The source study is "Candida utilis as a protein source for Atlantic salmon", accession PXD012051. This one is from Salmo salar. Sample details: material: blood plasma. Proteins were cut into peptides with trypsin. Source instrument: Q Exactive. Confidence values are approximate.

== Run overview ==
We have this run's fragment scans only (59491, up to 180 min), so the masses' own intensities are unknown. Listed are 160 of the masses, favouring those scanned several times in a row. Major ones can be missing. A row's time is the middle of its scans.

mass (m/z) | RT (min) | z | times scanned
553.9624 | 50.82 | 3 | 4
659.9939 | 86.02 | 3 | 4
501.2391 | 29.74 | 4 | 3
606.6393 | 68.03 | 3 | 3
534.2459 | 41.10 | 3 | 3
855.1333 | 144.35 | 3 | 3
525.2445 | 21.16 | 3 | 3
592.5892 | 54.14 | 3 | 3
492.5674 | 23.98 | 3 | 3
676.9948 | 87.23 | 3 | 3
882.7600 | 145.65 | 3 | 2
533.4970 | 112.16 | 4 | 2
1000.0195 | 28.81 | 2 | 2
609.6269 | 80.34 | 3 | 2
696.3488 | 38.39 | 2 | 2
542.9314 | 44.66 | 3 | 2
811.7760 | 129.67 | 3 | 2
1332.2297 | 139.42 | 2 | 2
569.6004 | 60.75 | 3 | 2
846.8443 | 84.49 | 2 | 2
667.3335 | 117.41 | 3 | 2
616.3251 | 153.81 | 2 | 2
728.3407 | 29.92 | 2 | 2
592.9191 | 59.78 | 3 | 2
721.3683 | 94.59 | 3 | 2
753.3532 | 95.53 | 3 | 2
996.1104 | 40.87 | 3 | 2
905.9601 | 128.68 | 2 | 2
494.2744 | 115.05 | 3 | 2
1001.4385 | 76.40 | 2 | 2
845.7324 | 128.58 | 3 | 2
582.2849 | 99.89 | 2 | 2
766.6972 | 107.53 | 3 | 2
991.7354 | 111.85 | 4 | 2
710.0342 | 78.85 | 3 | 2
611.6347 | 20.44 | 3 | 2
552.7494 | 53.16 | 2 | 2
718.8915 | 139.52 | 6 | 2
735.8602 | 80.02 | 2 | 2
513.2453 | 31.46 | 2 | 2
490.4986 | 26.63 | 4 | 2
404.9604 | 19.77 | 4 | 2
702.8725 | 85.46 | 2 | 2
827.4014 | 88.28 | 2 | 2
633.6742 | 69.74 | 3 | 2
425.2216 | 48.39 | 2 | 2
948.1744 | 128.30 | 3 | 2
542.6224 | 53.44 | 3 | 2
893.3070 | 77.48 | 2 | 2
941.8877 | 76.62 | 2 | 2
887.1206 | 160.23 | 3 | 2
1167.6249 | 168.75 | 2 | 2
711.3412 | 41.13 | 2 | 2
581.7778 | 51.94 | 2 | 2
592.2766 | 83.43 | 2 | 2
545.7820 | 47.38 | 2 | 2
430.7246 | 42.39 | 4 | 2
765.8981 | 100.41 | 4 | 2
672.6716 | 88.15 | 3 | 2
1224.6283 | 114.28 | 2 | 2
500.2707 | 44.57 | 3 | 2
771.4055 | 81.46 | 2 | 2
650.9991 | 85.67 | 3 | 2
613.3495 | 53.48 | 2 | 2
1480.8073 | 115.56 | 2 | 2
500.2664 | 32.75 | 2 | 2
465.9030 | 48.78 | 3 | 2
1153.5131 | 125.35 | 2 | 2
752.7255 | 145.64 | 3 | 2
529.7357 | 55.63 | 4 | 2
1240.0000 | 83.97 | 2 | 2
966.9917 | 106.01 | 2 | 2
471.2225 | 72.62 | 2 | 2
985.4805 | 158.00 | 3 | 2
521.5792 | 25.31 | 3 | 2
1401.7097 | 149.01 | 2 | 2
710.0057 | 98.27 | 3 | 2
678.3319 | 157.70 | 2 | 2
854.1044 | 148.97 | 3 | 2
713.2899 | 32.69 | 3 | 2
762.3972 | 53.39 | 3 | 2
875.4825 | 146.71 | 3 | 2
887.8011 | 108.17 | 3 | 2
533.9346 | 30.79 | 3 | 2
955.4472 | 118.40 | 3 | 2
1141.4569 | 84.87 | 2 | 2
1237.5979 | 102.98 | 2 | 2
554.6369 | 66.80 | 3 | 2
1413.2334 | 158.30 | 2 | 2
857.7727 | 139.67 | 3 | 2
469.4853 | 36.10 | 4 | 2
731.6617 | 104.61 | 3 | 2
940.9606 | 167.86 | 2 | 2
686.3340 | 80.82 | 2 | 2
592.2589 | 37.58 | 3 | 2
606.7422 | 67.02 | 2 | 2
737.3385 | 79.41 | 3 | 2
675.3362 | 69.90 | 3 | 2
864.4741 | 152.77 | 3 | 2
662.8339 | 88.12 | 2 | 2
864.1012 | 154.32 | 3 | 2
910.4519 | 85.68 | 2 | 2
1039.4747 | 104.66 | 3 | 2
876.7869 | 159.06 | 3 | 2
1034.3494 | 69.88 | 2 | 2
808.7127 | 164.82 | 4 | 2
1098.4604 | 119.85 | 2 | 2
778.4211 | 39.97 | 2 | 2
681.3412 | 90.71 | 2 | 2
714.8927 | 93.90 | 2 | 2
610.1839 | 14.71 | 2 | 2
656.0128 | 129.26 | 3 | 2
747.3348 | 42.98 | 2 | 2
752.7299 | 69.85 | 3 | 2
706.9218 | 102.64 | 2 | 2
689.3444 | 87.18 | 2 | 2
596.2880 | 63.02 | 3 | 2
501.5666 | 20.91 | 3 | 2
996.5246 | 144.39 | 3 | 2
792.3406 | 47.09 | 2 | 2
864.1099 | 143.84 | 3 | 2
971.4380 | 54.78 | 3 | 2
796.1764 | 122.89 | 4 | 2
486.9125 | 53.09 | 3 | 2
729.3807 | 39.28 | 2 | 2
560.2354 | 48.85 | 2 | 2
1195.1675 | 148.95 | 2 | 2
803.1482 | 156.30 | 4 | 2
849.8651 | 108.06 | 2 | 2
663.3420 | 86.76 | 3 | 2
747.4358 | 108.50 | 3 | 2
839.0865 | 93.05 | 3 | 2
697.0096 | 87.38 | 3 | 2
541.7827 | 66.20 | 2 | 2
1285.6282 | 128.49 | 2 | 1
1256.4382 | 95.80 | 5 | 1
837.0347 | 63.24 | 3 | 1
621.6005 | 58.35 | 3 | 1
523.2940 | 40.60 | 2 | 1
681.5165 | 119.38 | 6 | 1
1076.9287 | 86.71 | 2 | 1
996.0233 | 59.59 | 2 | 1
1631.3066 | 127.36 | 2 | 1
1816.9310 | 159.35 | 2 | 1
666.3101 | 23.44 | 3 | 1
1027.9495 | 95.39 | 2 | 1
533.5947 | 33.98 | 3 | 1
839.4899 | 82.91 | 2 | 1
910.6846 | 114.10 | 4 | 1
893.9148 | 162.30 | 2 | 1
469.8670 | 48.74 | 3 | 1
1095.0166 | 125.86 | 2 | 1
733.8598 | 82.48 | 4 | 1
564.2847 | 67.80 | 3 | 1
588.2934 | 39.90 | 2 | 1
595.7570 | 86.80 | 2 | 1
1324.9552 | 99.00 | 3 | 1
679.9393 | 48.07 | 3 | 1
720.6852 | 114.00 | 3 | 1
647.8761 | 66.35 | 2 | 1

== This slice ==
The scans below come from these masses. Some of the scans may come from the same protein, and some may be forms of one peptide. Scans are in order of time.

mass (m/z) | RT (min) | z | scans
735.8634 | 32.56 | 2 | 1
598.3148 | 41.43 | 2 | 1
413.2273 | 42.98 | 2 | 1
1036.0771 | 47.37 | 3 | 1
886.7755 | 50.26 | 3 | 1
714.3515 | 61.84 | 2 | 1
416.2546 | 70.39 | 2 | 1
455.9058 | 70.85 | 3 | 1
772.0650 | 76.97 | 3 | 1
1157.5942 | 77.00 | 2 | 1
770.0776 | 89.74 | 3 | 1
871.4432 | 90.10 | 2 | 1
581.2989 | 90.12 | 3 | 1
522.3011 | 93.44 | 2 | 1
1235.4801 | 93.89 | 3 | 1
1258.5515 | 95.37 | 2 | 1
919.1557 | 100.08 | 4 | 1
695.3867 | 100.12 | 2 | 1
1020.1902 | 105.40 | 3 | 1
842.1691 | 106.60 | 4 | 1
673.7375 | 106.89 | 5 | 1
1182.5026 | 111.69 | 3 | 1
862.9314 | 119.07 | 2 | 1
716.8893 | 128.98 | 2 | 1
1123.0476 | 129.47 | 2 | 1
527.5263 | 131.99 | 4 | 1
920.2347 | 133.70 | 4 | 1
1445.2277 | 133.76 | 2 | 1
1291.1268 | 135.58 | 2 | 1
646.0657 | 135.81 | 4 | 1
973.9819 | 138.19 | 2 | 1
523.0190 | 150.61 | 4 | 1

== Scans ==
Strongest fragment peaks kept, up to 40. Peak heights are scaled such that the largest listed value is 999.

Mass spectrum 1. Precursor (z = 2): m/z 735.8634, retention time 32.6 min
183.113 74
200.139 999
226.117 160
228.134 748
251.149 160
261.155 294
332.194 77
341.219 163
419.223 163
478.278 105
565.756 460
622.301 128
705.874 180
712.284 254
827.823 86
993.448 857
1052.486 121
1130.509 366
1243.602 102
Best match: NIIHGSDSLDSANK
Confidence: 90%
Protein: Nucleoside diphosphate kinase (NDKA, B5XCJ8)
Ions assigned: a2 (200.139), b2 (228.134), internal-IH (251.149), y2 (261.155), y3 (332.194), b3 (341.219), y4 (419.223), b4 (478.278), y11^2+ (565.756), y12^2+ (622.301), y10 (993.448), y11 (1130.509), y12 (1243.602)

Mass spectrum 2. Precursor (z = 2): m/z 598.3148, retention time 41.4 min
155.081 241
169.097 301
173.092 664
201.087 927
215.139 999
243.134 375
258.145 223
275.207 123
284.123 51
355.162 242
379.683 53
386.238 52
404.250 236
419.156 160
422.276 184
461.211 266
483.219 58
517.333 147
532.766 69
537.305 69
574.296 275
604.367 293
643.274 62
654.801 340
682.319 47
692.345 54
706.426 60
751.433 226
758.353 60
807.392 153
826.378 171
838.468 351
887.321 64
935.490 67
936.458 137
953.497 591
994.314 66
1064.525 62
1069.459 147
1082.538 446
Best match: IEDSFSLKEK
Confidence: 99%
Protein: Antithrombin-III (antithrombin, Q9PTA8)
Ions assigned: a2 (215.139), b2 (243.134), y2-18 (258.145), y3-18 (386.238), y3 (404.250), y4 (517.333), y9-18^2+ (532.766), y5 (604.367), y6 (751.433), y7 (838.468), y8-18 (935.490), y8-17 (936.458), y8 (953.497), y9-18 (1064.525), y9 (1082.538)

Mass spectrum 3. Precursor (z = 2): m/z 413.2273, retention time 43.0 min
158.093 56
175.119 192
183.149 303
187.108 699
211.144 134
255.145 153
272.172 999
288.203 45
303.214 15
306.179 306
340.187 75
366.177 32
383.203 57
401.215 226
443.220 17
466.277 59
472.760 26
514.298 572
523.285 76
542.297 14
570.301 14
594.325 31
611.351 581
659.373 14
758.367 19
Best match: DVPLEPR
Confidence: 99%
Protein: Antithrombin-III (antithrombin, Q9PTA8)
Ions assigned: y1-17 (158.093), y1 (175.119), internal-PL-28 (183.149), a2 (187.108), internal-PL (211.144), y2-17 (255.145), y2 (272.172), y5^2+ (306.179), internal-PLE (340.187), y3-18 (383.203), y3 (401.215), y4 (514.298), y5-17 (594.325), y5 (611.351)

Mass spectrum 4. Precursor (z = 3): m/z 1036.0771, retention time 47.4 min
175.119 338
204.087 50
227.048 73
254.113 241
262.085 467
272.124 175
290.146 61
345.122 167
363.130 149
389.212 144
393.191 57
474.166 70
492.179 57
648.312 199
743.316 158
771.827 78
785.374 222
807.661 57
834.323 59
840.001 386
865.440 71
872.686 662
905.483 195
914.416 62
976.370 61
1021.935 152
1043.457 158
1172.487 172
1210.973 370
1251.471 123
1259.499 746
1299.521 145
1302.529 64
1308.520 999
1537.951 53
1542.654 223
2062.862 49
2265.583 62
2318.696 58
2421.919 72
Best match: TC(+57.02)TEPPPTC(+57.02)GSSC(+57.02)EGPSEEEEHC(+57.02)VVDR
Confidence: 99%
Protein: Properdin (LOC106566833, A0A1S3LII4)
Ions assigned: y1 (175.119), b2 (262.085), y2 (290.146), b3-18 (345.122), b3 (363.130), y3 (389.212), y6^2+ (393.191), b4-18 (474.166), b4 (492.179), y5 (648.312), y12^2+ (743.316), y13^2+ (771.827), y6 (785.374), y7 (914.416), y8 (1043.457), y21^2+ (1210.973), y22^2+ (1259.499), y23-17^2+ (1299.521), y13 (1542.654)

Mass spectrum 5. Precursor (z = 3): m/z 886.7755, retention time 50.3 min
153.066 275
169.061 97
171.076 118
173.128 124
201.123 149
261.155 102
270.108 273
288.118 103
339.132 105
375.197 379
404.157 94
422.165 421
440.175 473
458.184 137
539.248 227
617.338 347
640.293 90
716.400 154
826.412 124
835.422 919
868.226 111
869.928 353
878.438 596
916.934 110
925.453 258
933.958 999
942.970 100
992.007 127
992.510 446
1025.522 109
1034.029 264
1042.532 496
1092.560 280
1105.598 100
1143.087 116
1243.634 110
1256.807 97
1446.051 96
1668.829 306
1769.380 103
Best match: EGTSTVTVQSPSGGQHLFEVNKNNK
Confidence: 90%
Protein: Alpha-2-macroglobulin isoform X2 (LOC106612536, A0ABM3FAW6)
Ions assigned: b2-18 (169.061), internal-TV-28 (173.128), internal-TV (201.123), y2 (261.155), b3-18 (270.108), b3 (288.118), y3 (375.197), b5-18 (458.184), y5 (617.338), y6 (716.400), y15-17^2+ (826.412), y16-17^2+ (869.928), y16^2+ (878.438), y17-17^2+ (933.958), y18^2+ (992.007), y8 (992.510), y19-17^2+ (1034.029), y19^2+ (1042.532), y9 (1105.598), y15 (1668.829)

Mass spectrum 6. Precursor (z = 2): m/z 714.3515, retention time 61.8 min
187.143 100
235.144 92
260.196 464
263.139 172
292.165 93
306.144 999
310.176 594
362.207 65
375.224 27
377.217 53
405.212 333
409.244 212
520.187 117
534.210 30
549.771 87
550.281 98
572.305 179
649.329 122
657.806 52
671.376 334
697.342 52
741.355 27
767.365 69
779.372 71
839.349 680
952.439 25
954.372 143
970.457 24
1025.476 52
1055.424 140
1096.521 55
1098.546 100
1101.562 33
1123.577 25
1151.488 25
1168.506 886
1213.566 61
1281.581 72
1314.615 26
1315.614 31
Best match: ITDYRPC(+57.02)FDIK
Confidence: 99%
Protein: Properdin (LOC106566833, A0A1S3LII4)
Ions assigned: a2 (187.143), y2 (260.196), y3 (375.224), internal-PC(+57.02)FD (520.187), y8^2+ (549.771), b5 (649.329), y10^2+ (657.806), y6 (779.372), y8 (1098.546), b9-17 (1151.488), b9 (1168.506), y9 (1213.566), b10 (1281.581), y10 (1314.615), y10 13C (1315.614)

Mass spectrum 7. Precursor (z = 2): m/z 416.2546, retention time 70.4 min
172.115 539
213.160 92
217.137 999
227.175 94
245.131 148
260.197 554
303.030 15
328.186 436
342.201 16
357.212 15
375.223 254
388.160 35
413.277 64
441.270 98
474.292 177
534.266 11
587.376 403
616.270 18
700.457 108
Best match: MIIVDLK
Confidence: 50%
Other contenders: MILVDLK - 50%
Protein: Alpha-2-macroglobulin isoform X2 (LOC106612536, A0ABM3FAW6)
Ions assigned (first sequence): internal-IV (213.160), a2 (217.137), internal-II (227.175), b2 (245.131), y2 (260.197), internal-IVD (328.186), y3-18 (357.212), y3 (375.223), internal-IIVD (441.270), y4 (474.292), y5 (587.376), y6 (700.457)

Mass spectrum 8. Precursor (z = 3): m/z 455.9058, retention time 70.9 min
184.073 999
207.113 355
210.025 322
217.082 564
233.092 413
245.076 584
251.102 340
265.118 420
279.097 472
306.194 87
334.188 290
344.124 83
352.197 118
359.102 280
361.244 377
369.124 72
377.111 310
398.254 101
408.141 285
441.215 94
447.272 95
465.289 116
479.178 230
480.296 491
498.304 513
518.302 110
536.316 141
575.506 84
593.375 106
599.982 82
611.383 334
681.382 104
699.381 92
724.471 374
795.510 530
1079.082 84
Best match: YDEYALIHTIK
Confidence: 99%
Protein: Lipocalin (LIPO, B5X6W0)
Ions assigned: a2 (251.102), b2 (279.097), y5^2+ (306.194), internal-IHT-18 (334.188), internal-IHT (352.197), y3 (361.244), y7^2+ (398.254), b3 (408.141), internal-DEYA (479.178), y4-18 (480.296), y4 (498.304), y5-18 (593.375), y5 (611.383), y6 (724.471), y7 (795.510)

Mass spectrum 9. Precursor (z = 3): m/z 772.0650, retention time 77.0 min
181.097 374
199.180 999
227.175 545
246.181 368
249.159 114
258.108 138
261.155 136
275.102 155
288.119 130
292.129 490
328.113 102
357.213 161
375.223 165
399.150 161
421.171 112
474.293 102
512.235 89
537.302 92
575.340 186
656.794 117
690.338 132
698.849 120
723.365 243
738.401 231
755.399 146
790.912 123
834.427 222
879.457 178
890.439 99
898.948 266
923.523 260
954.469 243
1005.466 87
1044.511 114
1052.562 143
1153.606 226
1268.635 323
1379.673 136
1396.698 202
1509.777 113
Best match: LLYQESALQDTEGKYTVEVK
Confidence: 99%
Protein: Alpha-2-macroglobulin isoform X2 (LOC106612536, A0ABM3FAW6)
Ions assigned: a2 (199.180), b2 (227.175), y2 (246.181), internal-QE (258.108), internal-ESA (288.119), internal-YQ (292.129), y3-18 (357.213), y3 (375.223), internal-YQE (421.171), y4 (474.293), y5 (575.340), y12-17^2+ (690.338), y12^2+ (698.849), y6 (738.401), y13^2+ (755.399), y14^2+ (790.912), y15^2+ (834.427), y16-17^2+ (890.439), y16^2+ (898.948), y8 (923.523), y17-17^2+ (954.469), y18^2+ (1044.511), y9 (1052.562), y10 (1153.606), y11 (1268.635), y12-17 (1379.673), y12 (1396.698), y13 (1509.777)

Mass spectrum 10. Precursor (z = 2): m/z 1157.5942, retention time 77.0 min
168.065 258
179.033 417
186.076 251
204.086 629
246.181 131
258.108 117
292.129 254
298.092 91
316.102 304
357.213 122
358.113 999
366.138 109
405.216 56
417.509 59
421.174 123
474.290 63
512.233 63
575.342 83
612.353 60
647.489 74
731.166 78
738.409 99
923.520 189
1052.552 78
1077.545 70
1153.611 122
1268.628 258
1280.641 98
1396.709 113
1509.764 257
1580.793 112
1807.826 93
Same neutral mass as scan 9, in a different charge state and at about the same time. Recurring here: scan 9's y5, y6, y8, y9, y10, y11, y12 and y13.
Best match: LLYQESALQDTEGKYTVEVK
Confidence: 99%
Protein: Alpha-2-macroglobulin isoform X2 (LOC106612536, A0ABM3FAW6)
Ions assigned: y2 (246.181), y3-18 (357.213), internal-LYQ (405.216), internal-YQE (421.174), y4 (474.290), y5 (575.342), y6 (738.409), y8 (923.520), y9 (1052.552), y10 (1153.611), y11 (1268.628), y12 (1396.709), y13 (1509.764), y14 (1580.793)

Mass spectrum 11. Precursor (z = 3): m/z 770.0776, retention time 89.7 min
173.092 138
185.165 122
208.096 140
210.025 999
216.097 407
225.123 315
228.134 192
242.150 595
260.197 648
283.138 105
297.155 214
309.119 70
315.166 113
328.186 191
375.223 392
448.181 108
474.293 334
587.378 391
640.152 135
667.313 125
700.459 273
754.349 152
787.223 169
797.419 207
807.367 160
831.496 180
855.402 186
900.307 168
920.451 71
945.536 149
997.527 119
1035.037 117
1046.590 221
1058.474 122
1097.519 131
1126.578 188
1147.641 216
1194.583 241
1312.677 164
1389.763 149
Best match: LQSQYNGKELTTNMIIVDLK
Confidence: 99%
Protein: Alpha-2-macroglobulin isoform X2 (LOC106612536, A0ABM3FAW6)
Ions assigned: internal-QS (216.097), b2-17 (225.123), b2 (242.150), y2 (260.197), internal-IVD (328.186), y3 (375.223), y4 (474.293), y5 (587.378), y6 (700.459), y7 (831.496), y8 (945.536), y9 (1046.590), y10 (1147.641), y12 (1389.763)
Likely co-fragmented peptide: VQSVETVGSLYVMK (2+, m/z 770.41): b2 (228.134), b3 (315.166), y7 (797.419), y10 (1126.578), y12 (1312.677)

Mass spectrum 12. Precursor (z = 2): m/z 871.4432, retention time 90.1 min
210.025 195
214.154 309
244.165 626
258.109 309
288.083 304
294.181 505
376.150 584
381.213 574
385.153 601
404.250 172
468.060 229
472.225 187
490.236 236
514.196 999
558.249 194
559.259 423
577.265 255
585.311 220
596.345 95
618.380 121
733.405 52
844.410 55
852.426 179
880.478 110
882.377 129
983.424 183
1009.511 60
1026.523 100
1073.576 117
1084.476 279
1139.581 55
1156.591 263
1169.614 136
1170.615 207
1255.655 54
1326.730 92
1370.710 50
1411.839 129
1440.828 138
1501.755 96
Best match: QIMNVFEFDTIKEK
Confidence: 90%
Protein: Antithrombin-III (antithrombin, Q9PTA8)
Ions assigned: a2 (214.154), y3 (404.250), y5 (618.380), y6 (733.405), b7-18 (844.410), y7 (880.478), y8 (1009.511), y9 (1156.591), y10 (1255.655)

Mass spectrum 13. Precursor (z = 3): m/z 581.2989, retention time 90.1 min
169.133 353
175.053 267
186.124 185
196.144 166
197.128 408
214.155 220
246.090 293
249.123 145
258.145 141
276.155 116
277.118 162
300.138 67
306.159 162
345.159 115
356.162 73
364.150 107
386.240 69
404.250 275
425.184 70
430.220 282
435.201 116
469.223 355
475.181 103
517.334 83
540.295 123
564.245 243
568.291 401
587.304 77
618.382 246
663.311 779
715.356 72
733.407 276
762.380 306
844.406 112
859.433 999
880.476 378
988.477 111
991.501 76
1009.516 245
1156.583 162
The same neutral mass as scan 12, at another charge and at about the same time. Recurring here: scan 12's y3, y5, y6, y7, y8 and y9.
Best match: QIMNVFEFDTIKEK
Confidence: 99%
Protein: Antithrombin-III (antithrombin, Q9PTA8)
Ions assigned: a2 (214.155), y2-18 (258.145), y2 (276.155), internal-MNV (345.159), b3-17 (356.162), internal-FDT (364.150), y3-18 (386.240), y3 (404.250), b4-18 (469.223), y4 (517.334), b5-18 (568.291), y5 (618.382), b6-18 (715.356), y6 (733.407), b7-18 (844.406), y7 (880.476), y8-18 (991.501), y8 (1009.516), y9 (1156.583)

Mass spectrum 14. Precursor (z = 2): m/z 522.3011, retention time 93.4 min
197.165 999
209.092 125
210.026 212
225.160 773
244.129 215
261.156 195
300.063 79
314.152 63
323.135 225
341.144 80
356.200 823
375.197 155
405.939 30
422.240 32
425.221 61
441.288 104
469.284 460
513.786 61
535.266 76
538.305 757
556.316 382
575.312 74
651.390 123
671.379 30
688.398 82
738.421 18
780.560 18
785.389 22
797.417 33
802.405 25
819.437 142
Best match: no confident match

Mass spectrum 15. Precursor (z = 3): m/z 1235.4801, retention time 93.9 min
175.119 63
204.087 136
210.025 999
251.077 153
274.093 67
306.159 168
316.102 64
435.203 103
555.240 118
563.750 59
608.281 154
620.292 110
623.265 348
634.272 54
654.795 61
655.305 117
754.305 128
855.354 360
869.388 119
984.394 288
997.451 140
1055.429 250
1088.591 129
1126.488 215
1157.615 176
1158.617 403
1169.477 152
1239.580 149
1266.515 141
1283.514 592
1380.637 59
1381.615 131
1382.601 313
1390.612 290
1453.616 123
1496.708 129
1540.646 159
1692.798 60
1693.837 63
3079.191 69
Best match: none found

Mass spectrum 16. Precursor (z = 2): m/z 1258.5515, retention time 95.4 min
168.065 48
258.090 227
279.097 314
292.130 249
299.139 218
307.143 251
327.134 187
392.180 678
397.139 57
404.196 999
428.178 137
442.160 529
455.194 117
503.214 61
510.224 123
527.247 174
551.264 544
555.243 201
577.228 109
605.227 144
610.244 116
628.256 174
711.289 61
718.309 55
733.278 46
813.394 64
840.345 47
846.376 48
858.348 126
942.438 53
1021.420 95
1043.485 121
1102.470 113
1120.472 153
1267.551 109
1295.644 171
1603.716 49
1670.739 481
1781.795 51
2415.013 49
Best match: IYDYYQPSDQAETEYVFPC(+57.02)K
Confidence: 99%
Protein: Alpha-2-macroglobulin isoform X2 (LOC106612536, A0ABM3FAW6)
Ions assigned: internal-PC(+57.02) (258.090), internal-YD (279.097), internal-YQ (292.130), internal-YY-28 (299.139), y2 (307.143), internal-YY (327.134), b3 (392.180), y3 (404.196), internal-QPSD (428.178), internal-YDY (442.160), internal-YYQ (455.194), a4 (527.247), y4 (551.264), b4 (555.243), internal-YDYY (605.227), internal-PSDQAE (628.256), b5 (718.309), y6 (813.394), b6 (846.376), y7 (942.438), y8 (1043.485), y18^2+ (1120.472), y14 (1670.739)

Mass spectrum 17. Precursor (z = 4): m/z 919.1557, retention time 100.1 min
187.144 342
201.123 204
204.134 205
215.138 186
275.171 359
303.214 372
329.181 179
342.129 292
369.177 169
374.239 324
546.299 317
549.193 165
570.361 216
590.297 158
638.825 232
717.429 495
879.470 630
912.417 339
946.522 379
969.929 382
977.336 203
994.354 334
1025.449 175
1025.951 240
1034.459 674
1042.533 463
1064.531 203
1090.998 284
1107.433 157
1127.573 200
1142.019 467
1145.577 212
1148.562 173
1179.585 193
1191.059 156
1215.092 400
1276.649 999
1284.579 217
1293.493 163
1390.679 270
Best match: FDNGDC(+57.02)GDLLGEVTIEDC(+57.02)C(+57.02)LNPHYGYIGADRK
Confidence: 90%
Protein: Properdin (LOC106566833, A0A1S3LII4)
Ions assigned: internal-TI-28 (187.144), internal-VT (201.123), internal-TI (215.138), y2 (303.214), y5 (546.299), b5 (549.193), y10^2+ (590.297), y11^2+ (638.825), y8 (879.470), y15^2+ (912.417), y16^2+ (969.929), b9-17 (977.336), b9 (994.354), y17-18^2+ (1025.449), y17-17^2+ (1025.951), y17^2+ (1034.459), y9 (1042.533), y18^2+ (1090.998), b10 (1107.433), y10 (1179.585), y20^2+ (1191.059), y11 (1276.649), b12 (1293.493), y12 (1390.679)

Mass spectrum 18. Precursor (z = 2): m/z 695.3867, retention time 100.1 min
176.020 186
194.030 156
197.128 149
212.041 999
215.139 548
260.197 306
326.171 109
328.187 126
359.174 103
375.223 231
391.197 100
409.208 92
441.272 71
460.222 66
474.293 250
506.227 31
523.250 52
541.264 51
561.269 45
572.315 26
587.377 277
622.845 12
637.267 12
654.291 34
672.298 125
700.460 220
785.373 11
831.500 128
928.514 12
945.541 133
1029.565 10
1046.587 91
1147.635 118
Best match: ELTTNMIIVDLK
Confidence: 50%
Other contenders: ELTTNMILVDLK - 50%
Protein: Alpha-2-macroglobulin isoform X2 (LOC106612536, A0ABM3FAW6)
Ions assigned (first sequence): a2 (215.139), y2 (260.197), b3-18 (326.171), internal-IVD (328.187), internal-NMI (359.174), y3 (375.223), internal-IIVD (441.272), internal-TNMI (460.222), y4 (474.293), b5-18 (541.264), y5 (587.377), b6-18 (672.298), y6 (700.460), y7 (831.500), y8-17 (928.514), y8 (945.541), y9-17 (1029.565), y9 (1046.587), y10 (1147.635)

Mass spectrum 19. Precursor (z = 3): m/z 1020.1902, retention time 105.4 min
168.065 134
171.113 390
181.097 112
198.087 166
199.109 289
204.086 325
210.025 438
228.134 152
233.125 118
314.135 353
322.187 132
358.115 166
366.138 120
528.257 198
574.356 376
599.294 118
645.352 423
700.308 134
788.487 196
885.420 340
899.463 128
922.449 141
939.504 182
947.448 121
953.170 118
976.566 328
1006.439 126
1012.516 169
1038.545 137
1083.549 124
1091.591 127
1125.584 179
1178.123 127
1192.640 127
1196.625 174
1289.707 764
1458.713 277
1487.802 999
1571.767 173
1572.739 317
Best match: GSAC(+57.02)ASVQVALHYNIPTPTDSTTLSIQVK
Confidence: 90%
Protein: Alpha-2-macroglobulin isoform X2 (LOC106612536, A0ABM3FAW6)
Ions assigned: internal-VA (171.113), internal-PT-18 (181.097), b3-18 (198.087), internal-PT (199.109), internal-VQ (228.134), internal-PTD (314.135), internal-ALH (322.187), b4-18 (358.115), internal-LHYN (528.257), y5 (574.356), y12^2+ (645.352), y7 (788.487), y17^2+ (939.504), y9 (976.566), y10 (1091.591), y11 (1192.640), y12 (1289.707), y14 (1487.802), b15 (1571.767)

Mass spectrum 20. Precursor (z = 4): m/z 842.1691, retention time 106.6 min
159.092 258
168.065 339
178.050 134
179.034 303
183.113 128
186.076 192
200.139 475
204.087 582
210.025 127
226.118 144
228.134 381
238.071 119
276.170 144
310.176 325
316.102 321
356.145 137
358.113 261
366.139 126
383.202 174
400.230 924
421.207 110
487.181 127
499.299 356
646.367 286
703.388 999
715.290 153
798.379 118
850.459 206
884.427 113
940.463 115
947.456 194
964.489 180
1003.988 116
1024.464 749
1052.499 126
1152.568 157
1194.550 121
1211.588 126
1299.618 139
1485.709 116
Best match: NIIHGSDSLDSANKEIALWFKPEEMVEYK isolated at M+2
Confidence: 50%
Other contenders: NIIHGSDSLDSAN(+0.98)KEIALWFKPEEMVEYK isolated at M+1 - 40%
Protein: Nucleoside diphosphate kinase (NDKA, B5XCJ8)
Ions assigned (first sequence): immonium W (159.092), a2 (200.139), b2 (228.134), y2 (310.176), internal-PEE (356.145), y3-18 (421.207), y8 (1024.464), b10 (1052.499), y9 (1152.568), y10 (1299.618), y11 (1485.709)

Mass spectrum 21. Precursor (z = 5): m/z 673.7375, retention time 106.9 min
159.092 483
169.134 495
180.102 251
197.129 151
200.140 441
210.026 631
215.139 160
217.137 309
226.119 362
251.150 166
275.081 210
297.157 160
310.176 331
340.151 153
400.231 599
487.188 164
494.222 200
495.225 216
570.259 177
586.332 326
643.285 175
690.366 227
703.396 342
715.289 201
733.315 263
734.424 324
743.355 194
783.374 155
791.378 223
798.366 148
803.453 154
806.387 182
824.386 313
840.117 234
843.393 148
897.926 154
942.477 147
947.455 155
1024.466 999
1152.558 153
Best match: NIIHGSDSLDSANKEIALWFKPEEMVEYK isolated at M+1
Confidence: 90%
Protein: Nucleoside diphosphate kinase (NDKA, B5XCJ8)
Ions assigned: immonium W (159.092), a2 (200.140), y2 (310.176), internal-PEEM (487.188), internal-PEEMVE (715.289), y11^2+ (743.355), b15^2+ (791.378), y6 (798.366), b8-18 (806.387), b8 (824.386), y8 (1024.466), y9 (1152.558)

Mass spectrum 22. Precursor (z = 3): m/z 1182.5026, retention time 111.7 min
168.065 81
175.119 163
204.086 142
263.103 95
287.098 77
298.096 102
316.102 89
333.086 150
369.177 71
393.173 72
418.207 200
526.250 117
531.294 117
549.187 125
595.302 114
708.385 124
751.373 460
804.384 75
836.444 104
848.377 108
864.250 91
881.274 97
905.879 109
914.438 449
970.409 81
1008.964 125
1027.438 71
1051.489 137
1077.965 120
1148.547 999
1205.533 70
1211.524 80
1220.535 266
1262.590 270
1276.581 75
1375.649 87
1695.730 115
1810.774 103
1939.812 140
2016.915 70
Against scan 17, this peptide measures about 128.11 Da lighter. Shared peaks include scan 17's b5. Moved by the same mass, divided by the ion's charge: scan 17's y8 to 751.373 (y7 here), y9 to 914.438 (y8 here), y10 to 1051.489 (y9 here), y10^2+ to 526.250 (y9^2+ here), y11 to 1148.547 (y10 here).
Best match: FDNGDC(+57.02)GDLLGEVTIEDC(+57.02)C(+57.02)LNPHYGYIGADR
Confidence: 99%
Protein: Properdin (LOC106566833, A0A1S3LII4)
Ions assigned: y1 (175.119), b2 (263.103), internal-DNG (287.098), internal-GDC(+57.02) (333.086), y4 (418.207), y9^2+ (526.250), y5 (531.294), b5 (549.187), y7 (751.373), y14^2+ (848.377), b8-17 (864.250), b8 (881.274), y15^2+ (905.879), y8 (914.438), y16^2+ (970.409), y9 (1051.489), y10 (1148.547), y21-17^2+ (1211.524), y11 (1262.590), y22^2+ (1276.581), y12 (1375.649), y14 (1695.730), y15 (1810.774), y16 (1939.812)

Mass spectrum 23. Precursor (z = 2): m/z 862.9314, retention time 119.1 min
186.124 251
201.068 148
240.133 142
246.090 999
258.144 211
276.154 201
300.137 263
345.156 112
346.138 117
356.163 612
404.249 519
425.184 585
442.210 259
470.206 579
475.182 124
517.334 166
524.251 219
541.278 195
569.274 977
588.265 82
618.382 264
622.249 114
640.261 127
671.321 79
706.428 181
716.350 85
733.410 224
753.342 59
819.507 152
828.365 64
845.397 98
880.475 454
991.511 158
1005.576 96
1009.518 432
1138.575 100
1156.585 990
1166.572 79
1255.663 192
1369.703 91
Against scan 12, this peptide measures about 17.02 Da lighter. Recurring here: that scan's y3, y5, y6, y7, y8, y9 and y10.
Best match: (-17.03)-QIMNVFEFDTIKEK
Confidence: 99%
Protein: Antithrombin-III (antithrombin, Q9PTA8)
Ions assigned: internal-MN (246.090), y2-18 (258.144), y2 (276.154), internal-MNV (345.156), b3 (356.163), y3 (404.249), a4 (442.210), b4 (470.206), y4 (517.334), a5 (541.278), b5 (569.274), y5 (618.382), b6 (716.350), y6 (733.410), b7-17 (828.365), y7 (880.475), y8-18 (991.511), y8 (1009.518), y9-18 (1138.575), y9 (1156.585), y10 (1255.663), y11 (1369.703)

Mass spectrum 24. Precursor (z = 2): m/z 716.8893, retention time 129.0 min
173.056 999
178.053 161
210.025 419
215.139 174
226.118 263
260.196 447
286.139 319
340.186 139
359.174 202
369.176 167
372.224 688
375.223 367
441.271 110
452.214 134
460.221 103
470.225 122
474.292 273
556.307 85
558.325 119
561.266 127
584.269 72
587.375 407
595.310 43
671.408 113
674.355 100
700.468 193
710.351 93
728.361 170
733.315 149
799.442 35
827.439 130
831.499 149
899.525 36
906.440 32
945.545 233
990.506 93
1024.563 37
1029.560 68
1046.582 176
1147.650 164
Best match: (+43.01)-ELTTNMIIVDLK
Confidence: 45%
Other contenders: (+43.01)-ELTTNMILVDLK - 45%
Protein: Alpha-2-macroglobulin isoform X2 (LOC106612536, A0ABM3FAW6)
Ions assigned (first sequence): b1 (173.056), internal-LT (215.139), y2 (260.196), b2 (286.139), internal-NMI (359.174), b3-18 (369.176), y3 (375.223), internal-IIVD (441.271), internal-TNMI (460.221), b4-18 (470.225), y4 (474.292), b5-18 (584.269), y5 (587.375), b6 (733.315), y7 (831.499), y8 (945.545), y9-17 (1029.560), y9 (1046.582)

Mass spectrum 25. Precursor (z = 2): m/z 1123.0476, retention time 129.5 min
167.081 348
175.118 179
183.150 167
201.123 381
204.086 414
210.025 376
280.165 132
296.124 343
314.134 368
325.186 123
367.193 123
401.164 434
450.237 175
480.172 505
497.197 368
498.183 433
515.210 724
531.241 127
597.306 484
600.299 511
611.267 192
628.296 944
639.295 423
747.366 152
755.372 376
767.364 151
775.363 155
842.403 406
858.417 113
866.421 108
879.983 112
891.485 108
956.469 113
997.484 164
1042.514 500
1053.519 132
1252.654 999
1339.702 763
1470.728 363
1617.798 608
Best match: PSESNIFMSPISISSAFAMTK
Confidence: 99%
Protein: Antithrombin-III (antithrombin, Q9PTA8)
Ions assigned: b2-18 (167.081), internal-IS (201.123), b3-18 (296.124), b3 (314.134), b4 (401.164), y4 (450.237), b5-18 (497.197), b5-17 (498.183), b5 (515.210), y5 (597.306), a6 (600.299), b6-17 (611.267), b6 (628.296), a7 (747.366), y7 (755.372), b7 (775.363), y8 (842.403), y10 (1042.514), y12 (1252.654), y13 (1339.702), y14 (1470.728), y15 (1617.798)

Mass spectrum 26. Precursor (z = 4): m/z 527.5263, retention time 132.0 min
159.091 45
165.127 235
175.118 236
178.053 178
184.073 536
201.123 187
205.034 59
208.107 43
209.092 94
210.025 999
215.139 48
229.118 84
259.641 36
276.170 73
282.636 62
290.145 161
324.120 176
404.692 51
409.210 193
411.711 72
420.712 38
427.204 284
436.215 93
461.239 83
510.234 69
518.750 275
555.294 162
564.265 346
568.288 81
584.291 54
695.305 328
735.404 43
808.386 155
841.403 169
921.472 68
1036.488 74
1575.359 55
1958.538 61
Best match: QPDLFKELVDLLMHHDR isolated at M+1
Confidence: 99%
Protein: Alpha-1,4 glucan phosphorylase (pygma, B5DG55)
Ions assigned: y1 (175.118), internal-DL-28 (201.123), b2-18 (208.107), b2-17 (209.092), internal-DL (229.118), internal-FK (276.170), y4^2+ (282.636), y2 (290.145), b3-17 (324.120), y6^2+ (404.692), b7-18^2+ (420.712), y3 (427.204), b4-18 (436.215), y7^2+ (461.239), y8-17^2+ (510.234), y8^2+ (518.750), y4 (564.265), y9^2+ (568.288), y5 (695.305), y6 (808.386), b7-17 (841.403), y7 (921.472), y8 (1036.488)

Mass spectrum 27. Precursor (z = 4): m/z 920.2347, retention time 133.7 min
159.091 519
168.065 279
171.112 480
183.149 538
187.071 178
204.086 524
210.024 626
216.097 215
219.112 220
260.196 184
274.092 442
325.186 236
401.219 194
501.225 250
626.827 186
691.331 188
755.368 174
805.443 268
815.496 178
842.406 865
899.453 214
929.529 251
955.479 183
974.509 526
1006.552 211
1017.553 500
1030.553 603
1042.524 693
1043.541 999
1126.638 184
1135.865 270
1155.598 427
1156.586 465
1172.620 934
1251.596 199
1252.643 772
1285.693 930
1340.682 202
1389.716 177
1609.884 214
Best match: FALSLFKQLAQGKPSESNIFMSPISISSAFAMTK isolated at M+1
Confidence: 60%
Other contenders: other - 40%
Protein: Antithrombin-III (antithrombin, Q9PTA8), if the peptide is right
Ions assigned: b2 (219.112), b4-18 (401.219), y12^2+ (626.827), y7 (755.368), y8 (842.406), y9 (955.479), b19^2+ (1030.553), y10 (1042.524), y11 (1155.598), y12 (1252.643)

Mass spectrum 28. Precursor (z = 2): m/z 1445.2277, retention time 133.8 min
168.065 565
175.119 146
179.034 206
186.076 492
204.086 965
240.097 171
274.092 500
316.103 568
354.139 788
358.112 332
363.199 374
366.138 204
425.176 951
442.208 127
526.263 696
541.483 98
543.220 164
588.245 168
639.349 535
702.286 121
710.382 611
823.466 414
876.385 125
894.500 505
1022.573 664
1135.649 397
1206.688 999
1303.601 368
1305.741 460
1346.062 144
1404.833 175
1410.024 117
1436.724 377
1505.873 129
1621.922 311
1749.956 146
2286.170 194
Best match: QQNAYGGFSSTQDTVVALQALALYSTR
Confidence: 99%
Protein: Alpha-2-macroglobulin isoform X2 (LOC106612536, A0ABM3FAW6)
Ions assigned: y1 (175.119), b2-17 (240.097), b3-17 (354.139), y3 (363.199), b4-17 (425.176), b4 (442.208), y4 (526.263), b5-17 (588.245), y5 (639.349), b7-17 (702.286), y6 (710.382), y7 (823.466), y8 (894.500), y9 (1022.573), y10 (1135.649), y11 (1206.688), y12 (1305.741), y13 (1404.833), precursor-17^2+ (1436.724), y14 (1505.873)

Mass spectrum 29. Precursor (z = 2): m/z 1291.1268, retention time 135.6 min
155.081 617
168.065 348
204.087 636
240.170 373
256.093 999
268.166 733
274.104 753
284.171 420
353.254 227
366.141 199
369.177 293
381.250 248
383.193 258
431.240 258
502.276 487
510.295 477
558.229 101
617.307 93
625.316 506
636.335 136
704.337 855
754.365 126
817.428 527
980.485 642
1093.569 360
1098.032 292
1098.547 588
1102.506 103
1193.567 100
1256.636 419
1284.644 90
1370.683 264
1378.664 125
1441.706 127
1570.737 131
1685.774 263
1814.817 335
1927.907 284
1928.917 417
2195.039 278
Best match: DASLPGILEDEANYLYISDAFHK
Confidence: 99%
Protein: Antithrombin-III (antithrombin, Q9PTA8)
Ions assigned: internal-PG (155.081), b3-18 (256.093), internal-LPG (268.166), b3 (274.104), y2 (284.171), b4-18 (369.177), internal-LPGI (381.250), y3 (431.240), y4 (502.276), internal-PGILE (510.295), y5 (617.307), internal-PGILED (625.316), b7-18 (636.335), y6 (704.337), y7 (817.428), y8 (980.485), y9 (1093.569), y19^2+ (1098.032), b12-18 (1193.567), y10 (1256.636), y11 (1370.683), y12 (1441.706), y13 (1570.737), y14 (1685.774), y15 (1814.817), y16 (1927.907), y16 13C (1928.917), y19 (2195.039)

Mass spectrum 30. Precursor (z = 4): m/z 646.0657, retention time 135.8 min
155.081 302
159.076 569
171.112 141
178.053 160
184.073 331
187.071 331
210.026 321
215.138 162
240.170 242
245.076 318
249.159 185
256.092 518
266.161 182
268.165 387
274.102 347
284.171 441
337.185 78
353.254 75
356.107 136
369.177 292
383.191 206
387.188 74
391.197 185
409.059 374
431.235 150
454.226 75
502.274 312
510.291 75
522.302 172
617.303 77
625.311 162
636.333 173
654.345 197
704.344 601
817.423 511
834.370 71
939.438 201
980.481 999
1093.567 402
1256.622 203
Same neutral mass as scan 29, in a different charge state and at about the same time. Recurring here: that scan's y3, y4, y5, y6, y7, y8, y9 and y10.
Best match: DASLPGILEDEANYLYISDAFHK
Confidence: 99%
Protein: Antithrombin-III (antithrombin, Q9PTA8)
Ions assigned: internal-PG (155.081), a2 (159.076), internal-GI (171.112), b2 (187.071), internal-ED (245.076), b3-18 (256.092), y2-18 (266.161), internal-LPG (268.165), b3 (274.102), y2 (284.171), b4-18 (369.177), b4 (387.188), internal-NYL (391.197), y3 (431.235), y4 (502.274), internal-PGILE (510.291), y5 (617.303), b7-18 (636.333), b7 (654.345), y6 (704.344), y7 (817.423), y8 (980.481), y9 (1093.567), y10 (1256.622)

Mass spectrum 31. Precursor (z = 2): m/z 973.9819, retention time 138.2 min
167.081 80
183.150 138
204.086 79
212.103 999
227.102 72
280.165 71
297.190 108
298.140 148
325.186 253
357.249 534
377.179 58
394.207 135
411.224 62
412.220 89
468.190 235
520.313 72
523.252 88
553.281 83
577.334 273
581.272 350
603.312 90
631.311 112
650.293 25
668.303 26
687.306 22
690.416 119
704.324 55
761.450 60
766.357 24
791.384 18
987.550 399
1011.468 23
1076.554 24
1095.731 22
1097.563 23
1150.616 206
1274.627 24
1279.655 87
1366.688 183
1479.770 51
Best match: C(+57.02)IPN(-17.03)LSEYPEAIGYPIK
Confidence: 70%
Other contenders: other - 30%
Protein: Properdin (LOC106566833, A0A1S3LII4), if the peptide is right
Ions assigned: internal-PE (227.102), internal-N(-17.03)LS (298.140), y3 (357.249), internal-PEAI (411.224), b4 (468.190), y4 (520.313), a5 (553.281), y5 (577.334), b5 (581.272), internal-PEAIGY (631.311), b6-18 (650.293), b6 (668.303), y6 (690.416), y7 (761.450), y9 (987.550), y10 (1150.616), y11 (1279.655), y12 (1366.688), y13 (1479.770)

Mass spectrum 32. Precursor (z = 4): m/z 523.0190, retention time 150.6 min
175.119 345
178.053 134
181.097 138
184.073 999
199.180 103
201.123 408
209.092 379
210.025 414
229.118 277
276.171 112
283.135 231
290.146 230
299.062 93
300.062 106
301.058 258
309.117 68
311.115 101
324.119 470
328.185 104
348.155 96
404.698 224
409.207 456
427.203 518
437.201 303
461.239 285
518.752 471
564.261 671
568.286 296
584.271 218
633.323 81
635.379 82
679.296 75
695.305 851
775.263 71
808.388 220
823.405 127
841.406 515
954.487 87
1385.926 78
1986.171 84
Best match: (-17.03)-QPDLFKELVDLLMHHDR
Confidence: 99%
Protein: Alpha-1,4 glucan phosphorylase (pygma, B5DG55)
Ions assigned: y1 (175.119), a2 (181.097), internal-DL-28 (201.123), b2 (209.092), internal-DL (229.118), internal-FK (276.171), y2 (290.146), b3 (324.119), internal-LVD (328.185), y5^2+ (348.155), y6^2+ (404.698), a4 (409.207), y3 (427.203), b4 (437.201), y7^2+ (461.239), y8^2+ (518.752), y4 (564.261), y9^2+ (568.286), b5 (584.271), y5 (695.305), y6 (808.388), b7-18 (823.405), b7 (841.406), b8 (954.487)

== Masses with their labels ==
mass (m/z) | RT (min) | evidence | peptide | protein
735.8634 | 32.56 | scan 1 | NIIHGSDSLDSANK | NDKA
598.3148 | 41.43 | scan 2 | IEDSFSLKEK | antithrombin
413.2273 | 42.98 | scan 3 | DVPLEPR | antithrombin
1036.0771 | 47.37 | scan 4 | TC(+57.02)TEPPPTC(+57.02)GSSC(+57.02)EGPSEEEEHC(+57.02)VVDR | Properdin (A0A1S3LII4)
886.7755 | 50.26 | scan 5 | EGTSTVTVQSPSGGQHLFEVNKNNK | Alpha-2-macroglobulin isoform X2 (A0ABM3FAW6)
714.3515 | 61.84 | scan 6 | ITDYRPC(+57.02)FDIK | Properdin (A0A1S3LII4)
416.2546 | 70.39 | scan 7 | MIIVDLK (I or L uncertain) | Alpha-2-macroglobulin isoform X2 (A0ABM3FAW6)
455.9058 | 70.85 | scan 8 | YDEYALIHTIK | LIPO
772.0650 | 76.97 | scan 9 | LLYQESALQDTEGKYTVEVK | Alpha-2-macroglobulin isoform X2 (A0ABM3FAW6)
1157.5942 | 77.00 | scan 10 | LLYQESALQDTEGKYTVEVK | Alpha-2-macroglobulin isoform X2 (A0ABM3FAW6)
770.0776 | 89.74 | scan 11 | LQSQYNGKELTTNMIIVDLK | Alpha-2-macroglobulin isoform X2 (A0ABM3FAW6)
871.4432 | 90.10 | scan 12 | QIMNVFEFDTIKEK | antithrombin
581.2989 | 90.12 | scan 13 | QIMNVFEFDTIKEK | antithrombin
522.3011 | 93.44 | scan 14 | unlabelled | -
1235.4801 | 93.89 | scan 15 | unlabelled | -
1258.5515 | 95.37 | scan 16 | IYDYYQPSDQAETEYVFPC(+57.02)K | Alpha-2-macroglobulin isoform X2 (A0ABM3FAW6)
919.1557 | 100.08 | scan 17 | FDNGDC(+57.02)GDLLGEVTIEDC(+57.02)C(+57.02)LNPHYGYIGADRK | Properdin (A0A1S3LII4)
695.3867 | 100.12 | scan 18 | ELTTNMIIVDLK (I or L uncertain) | Alpha-2-macroglobulin isoform X2 (A0ABM3FAW6)
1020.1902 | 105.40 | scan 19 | GSAC(+57.02)ASVQVALHYNIPTPTDSTTLSIQVK | Alpha-2-macroglobulin isoform X2 (A0ABM3FAW6)
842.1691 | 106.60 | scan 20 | NIIHGSDSLDSANKEIALWFKPEEMVEYK isolated at M+2 (uncertain) | NDKA
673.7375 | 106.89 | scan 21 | NIIHGSDSLDSANKEIALWFKPEEMVEYK isolated at M+1 | NDKA
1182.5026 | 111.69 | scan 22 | FDNGDC(+57.02)GDLLGEVTIEDC(+57.02)C(+57.02)LNPHYGYIGADR | Properdin (A0A1S3LII4)
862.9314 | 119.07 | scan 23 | (-17.03)-QIMNVFEFDTIKEK | antithrombin
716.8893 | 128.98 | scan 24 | (+43.01)-ELTTNMIIVDLK (I or L uncertain) | Alpha-2-macroglobulin isoform X2 (A0ABM3FAW6)
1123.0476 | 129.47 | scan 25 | PSESNIFMSPISISSAFAMTK | antithrombin
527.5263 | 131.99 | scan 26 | QPDLFKELVDLLMHHDR isolated at M+1 | pygma
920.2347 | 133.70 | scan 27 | FALSLFKQLAQGKPSESNIFMSPISISSAFAMTK isolated at M+1 (uncertain) | antithrombin, if the peptide is right
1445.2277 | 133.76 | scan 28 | QQNAYGGFSSTQDTVVALQALALYSTR | Alpha-2-macroglobulin isoform X2 (A0ABM3FAW6)
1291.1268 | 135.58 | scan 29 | DASLPGILEDEANYLYISDAFHK | antithrombin
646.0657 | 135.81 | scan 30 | DASLPGILEDEANYLYISDAFHK | antithrombin
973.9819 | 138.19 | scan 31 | C(+57.02)IPN(-17.03)LSEYPEAIGYPIK (uncertain) | Properdin (A0A1S3LII4), if the peptide is right
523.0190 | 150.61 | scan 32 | (-17.03)-QPDLFKELVDLLMHHDR | pygma

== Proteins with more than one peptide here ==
- Scans 1, 20 and 21: 2 peptides of Nucleoside diphosphate kinase (NDKA, B5XCJ8). These scans cover residues 115-143 of its 152 residues.
- Scans 2, 3, 12, 13, 23, 25, 29 and 30: 5 peptides of Antithrombin-III (antithrombin, Q9PTA8). These scans cover residues 33-39, 90-110, 120-133, 345-354 and 368-390 of its 452 residues. Scan 27 may belong here too.
- Scans 4, 6, 17 and 22: 4 peptides of Properdin (LOC106566833, A0A1S3LII4). These scans cover residues 29-60, 153-179 and 355-365 of its 447 residues. Scan 31 may belong here too.
- Scans 5, 7, 9, 10, 11, 16, 18, 19, 24 and 28: 8 peptides of Alpha-2-macroglobulin isoform X2 (LOC106612536, A0ABM3FAW6). These scans cover residues 1237-1263, 1268-1341, 1359-1378 and 1444-1463 of its 1463 residues.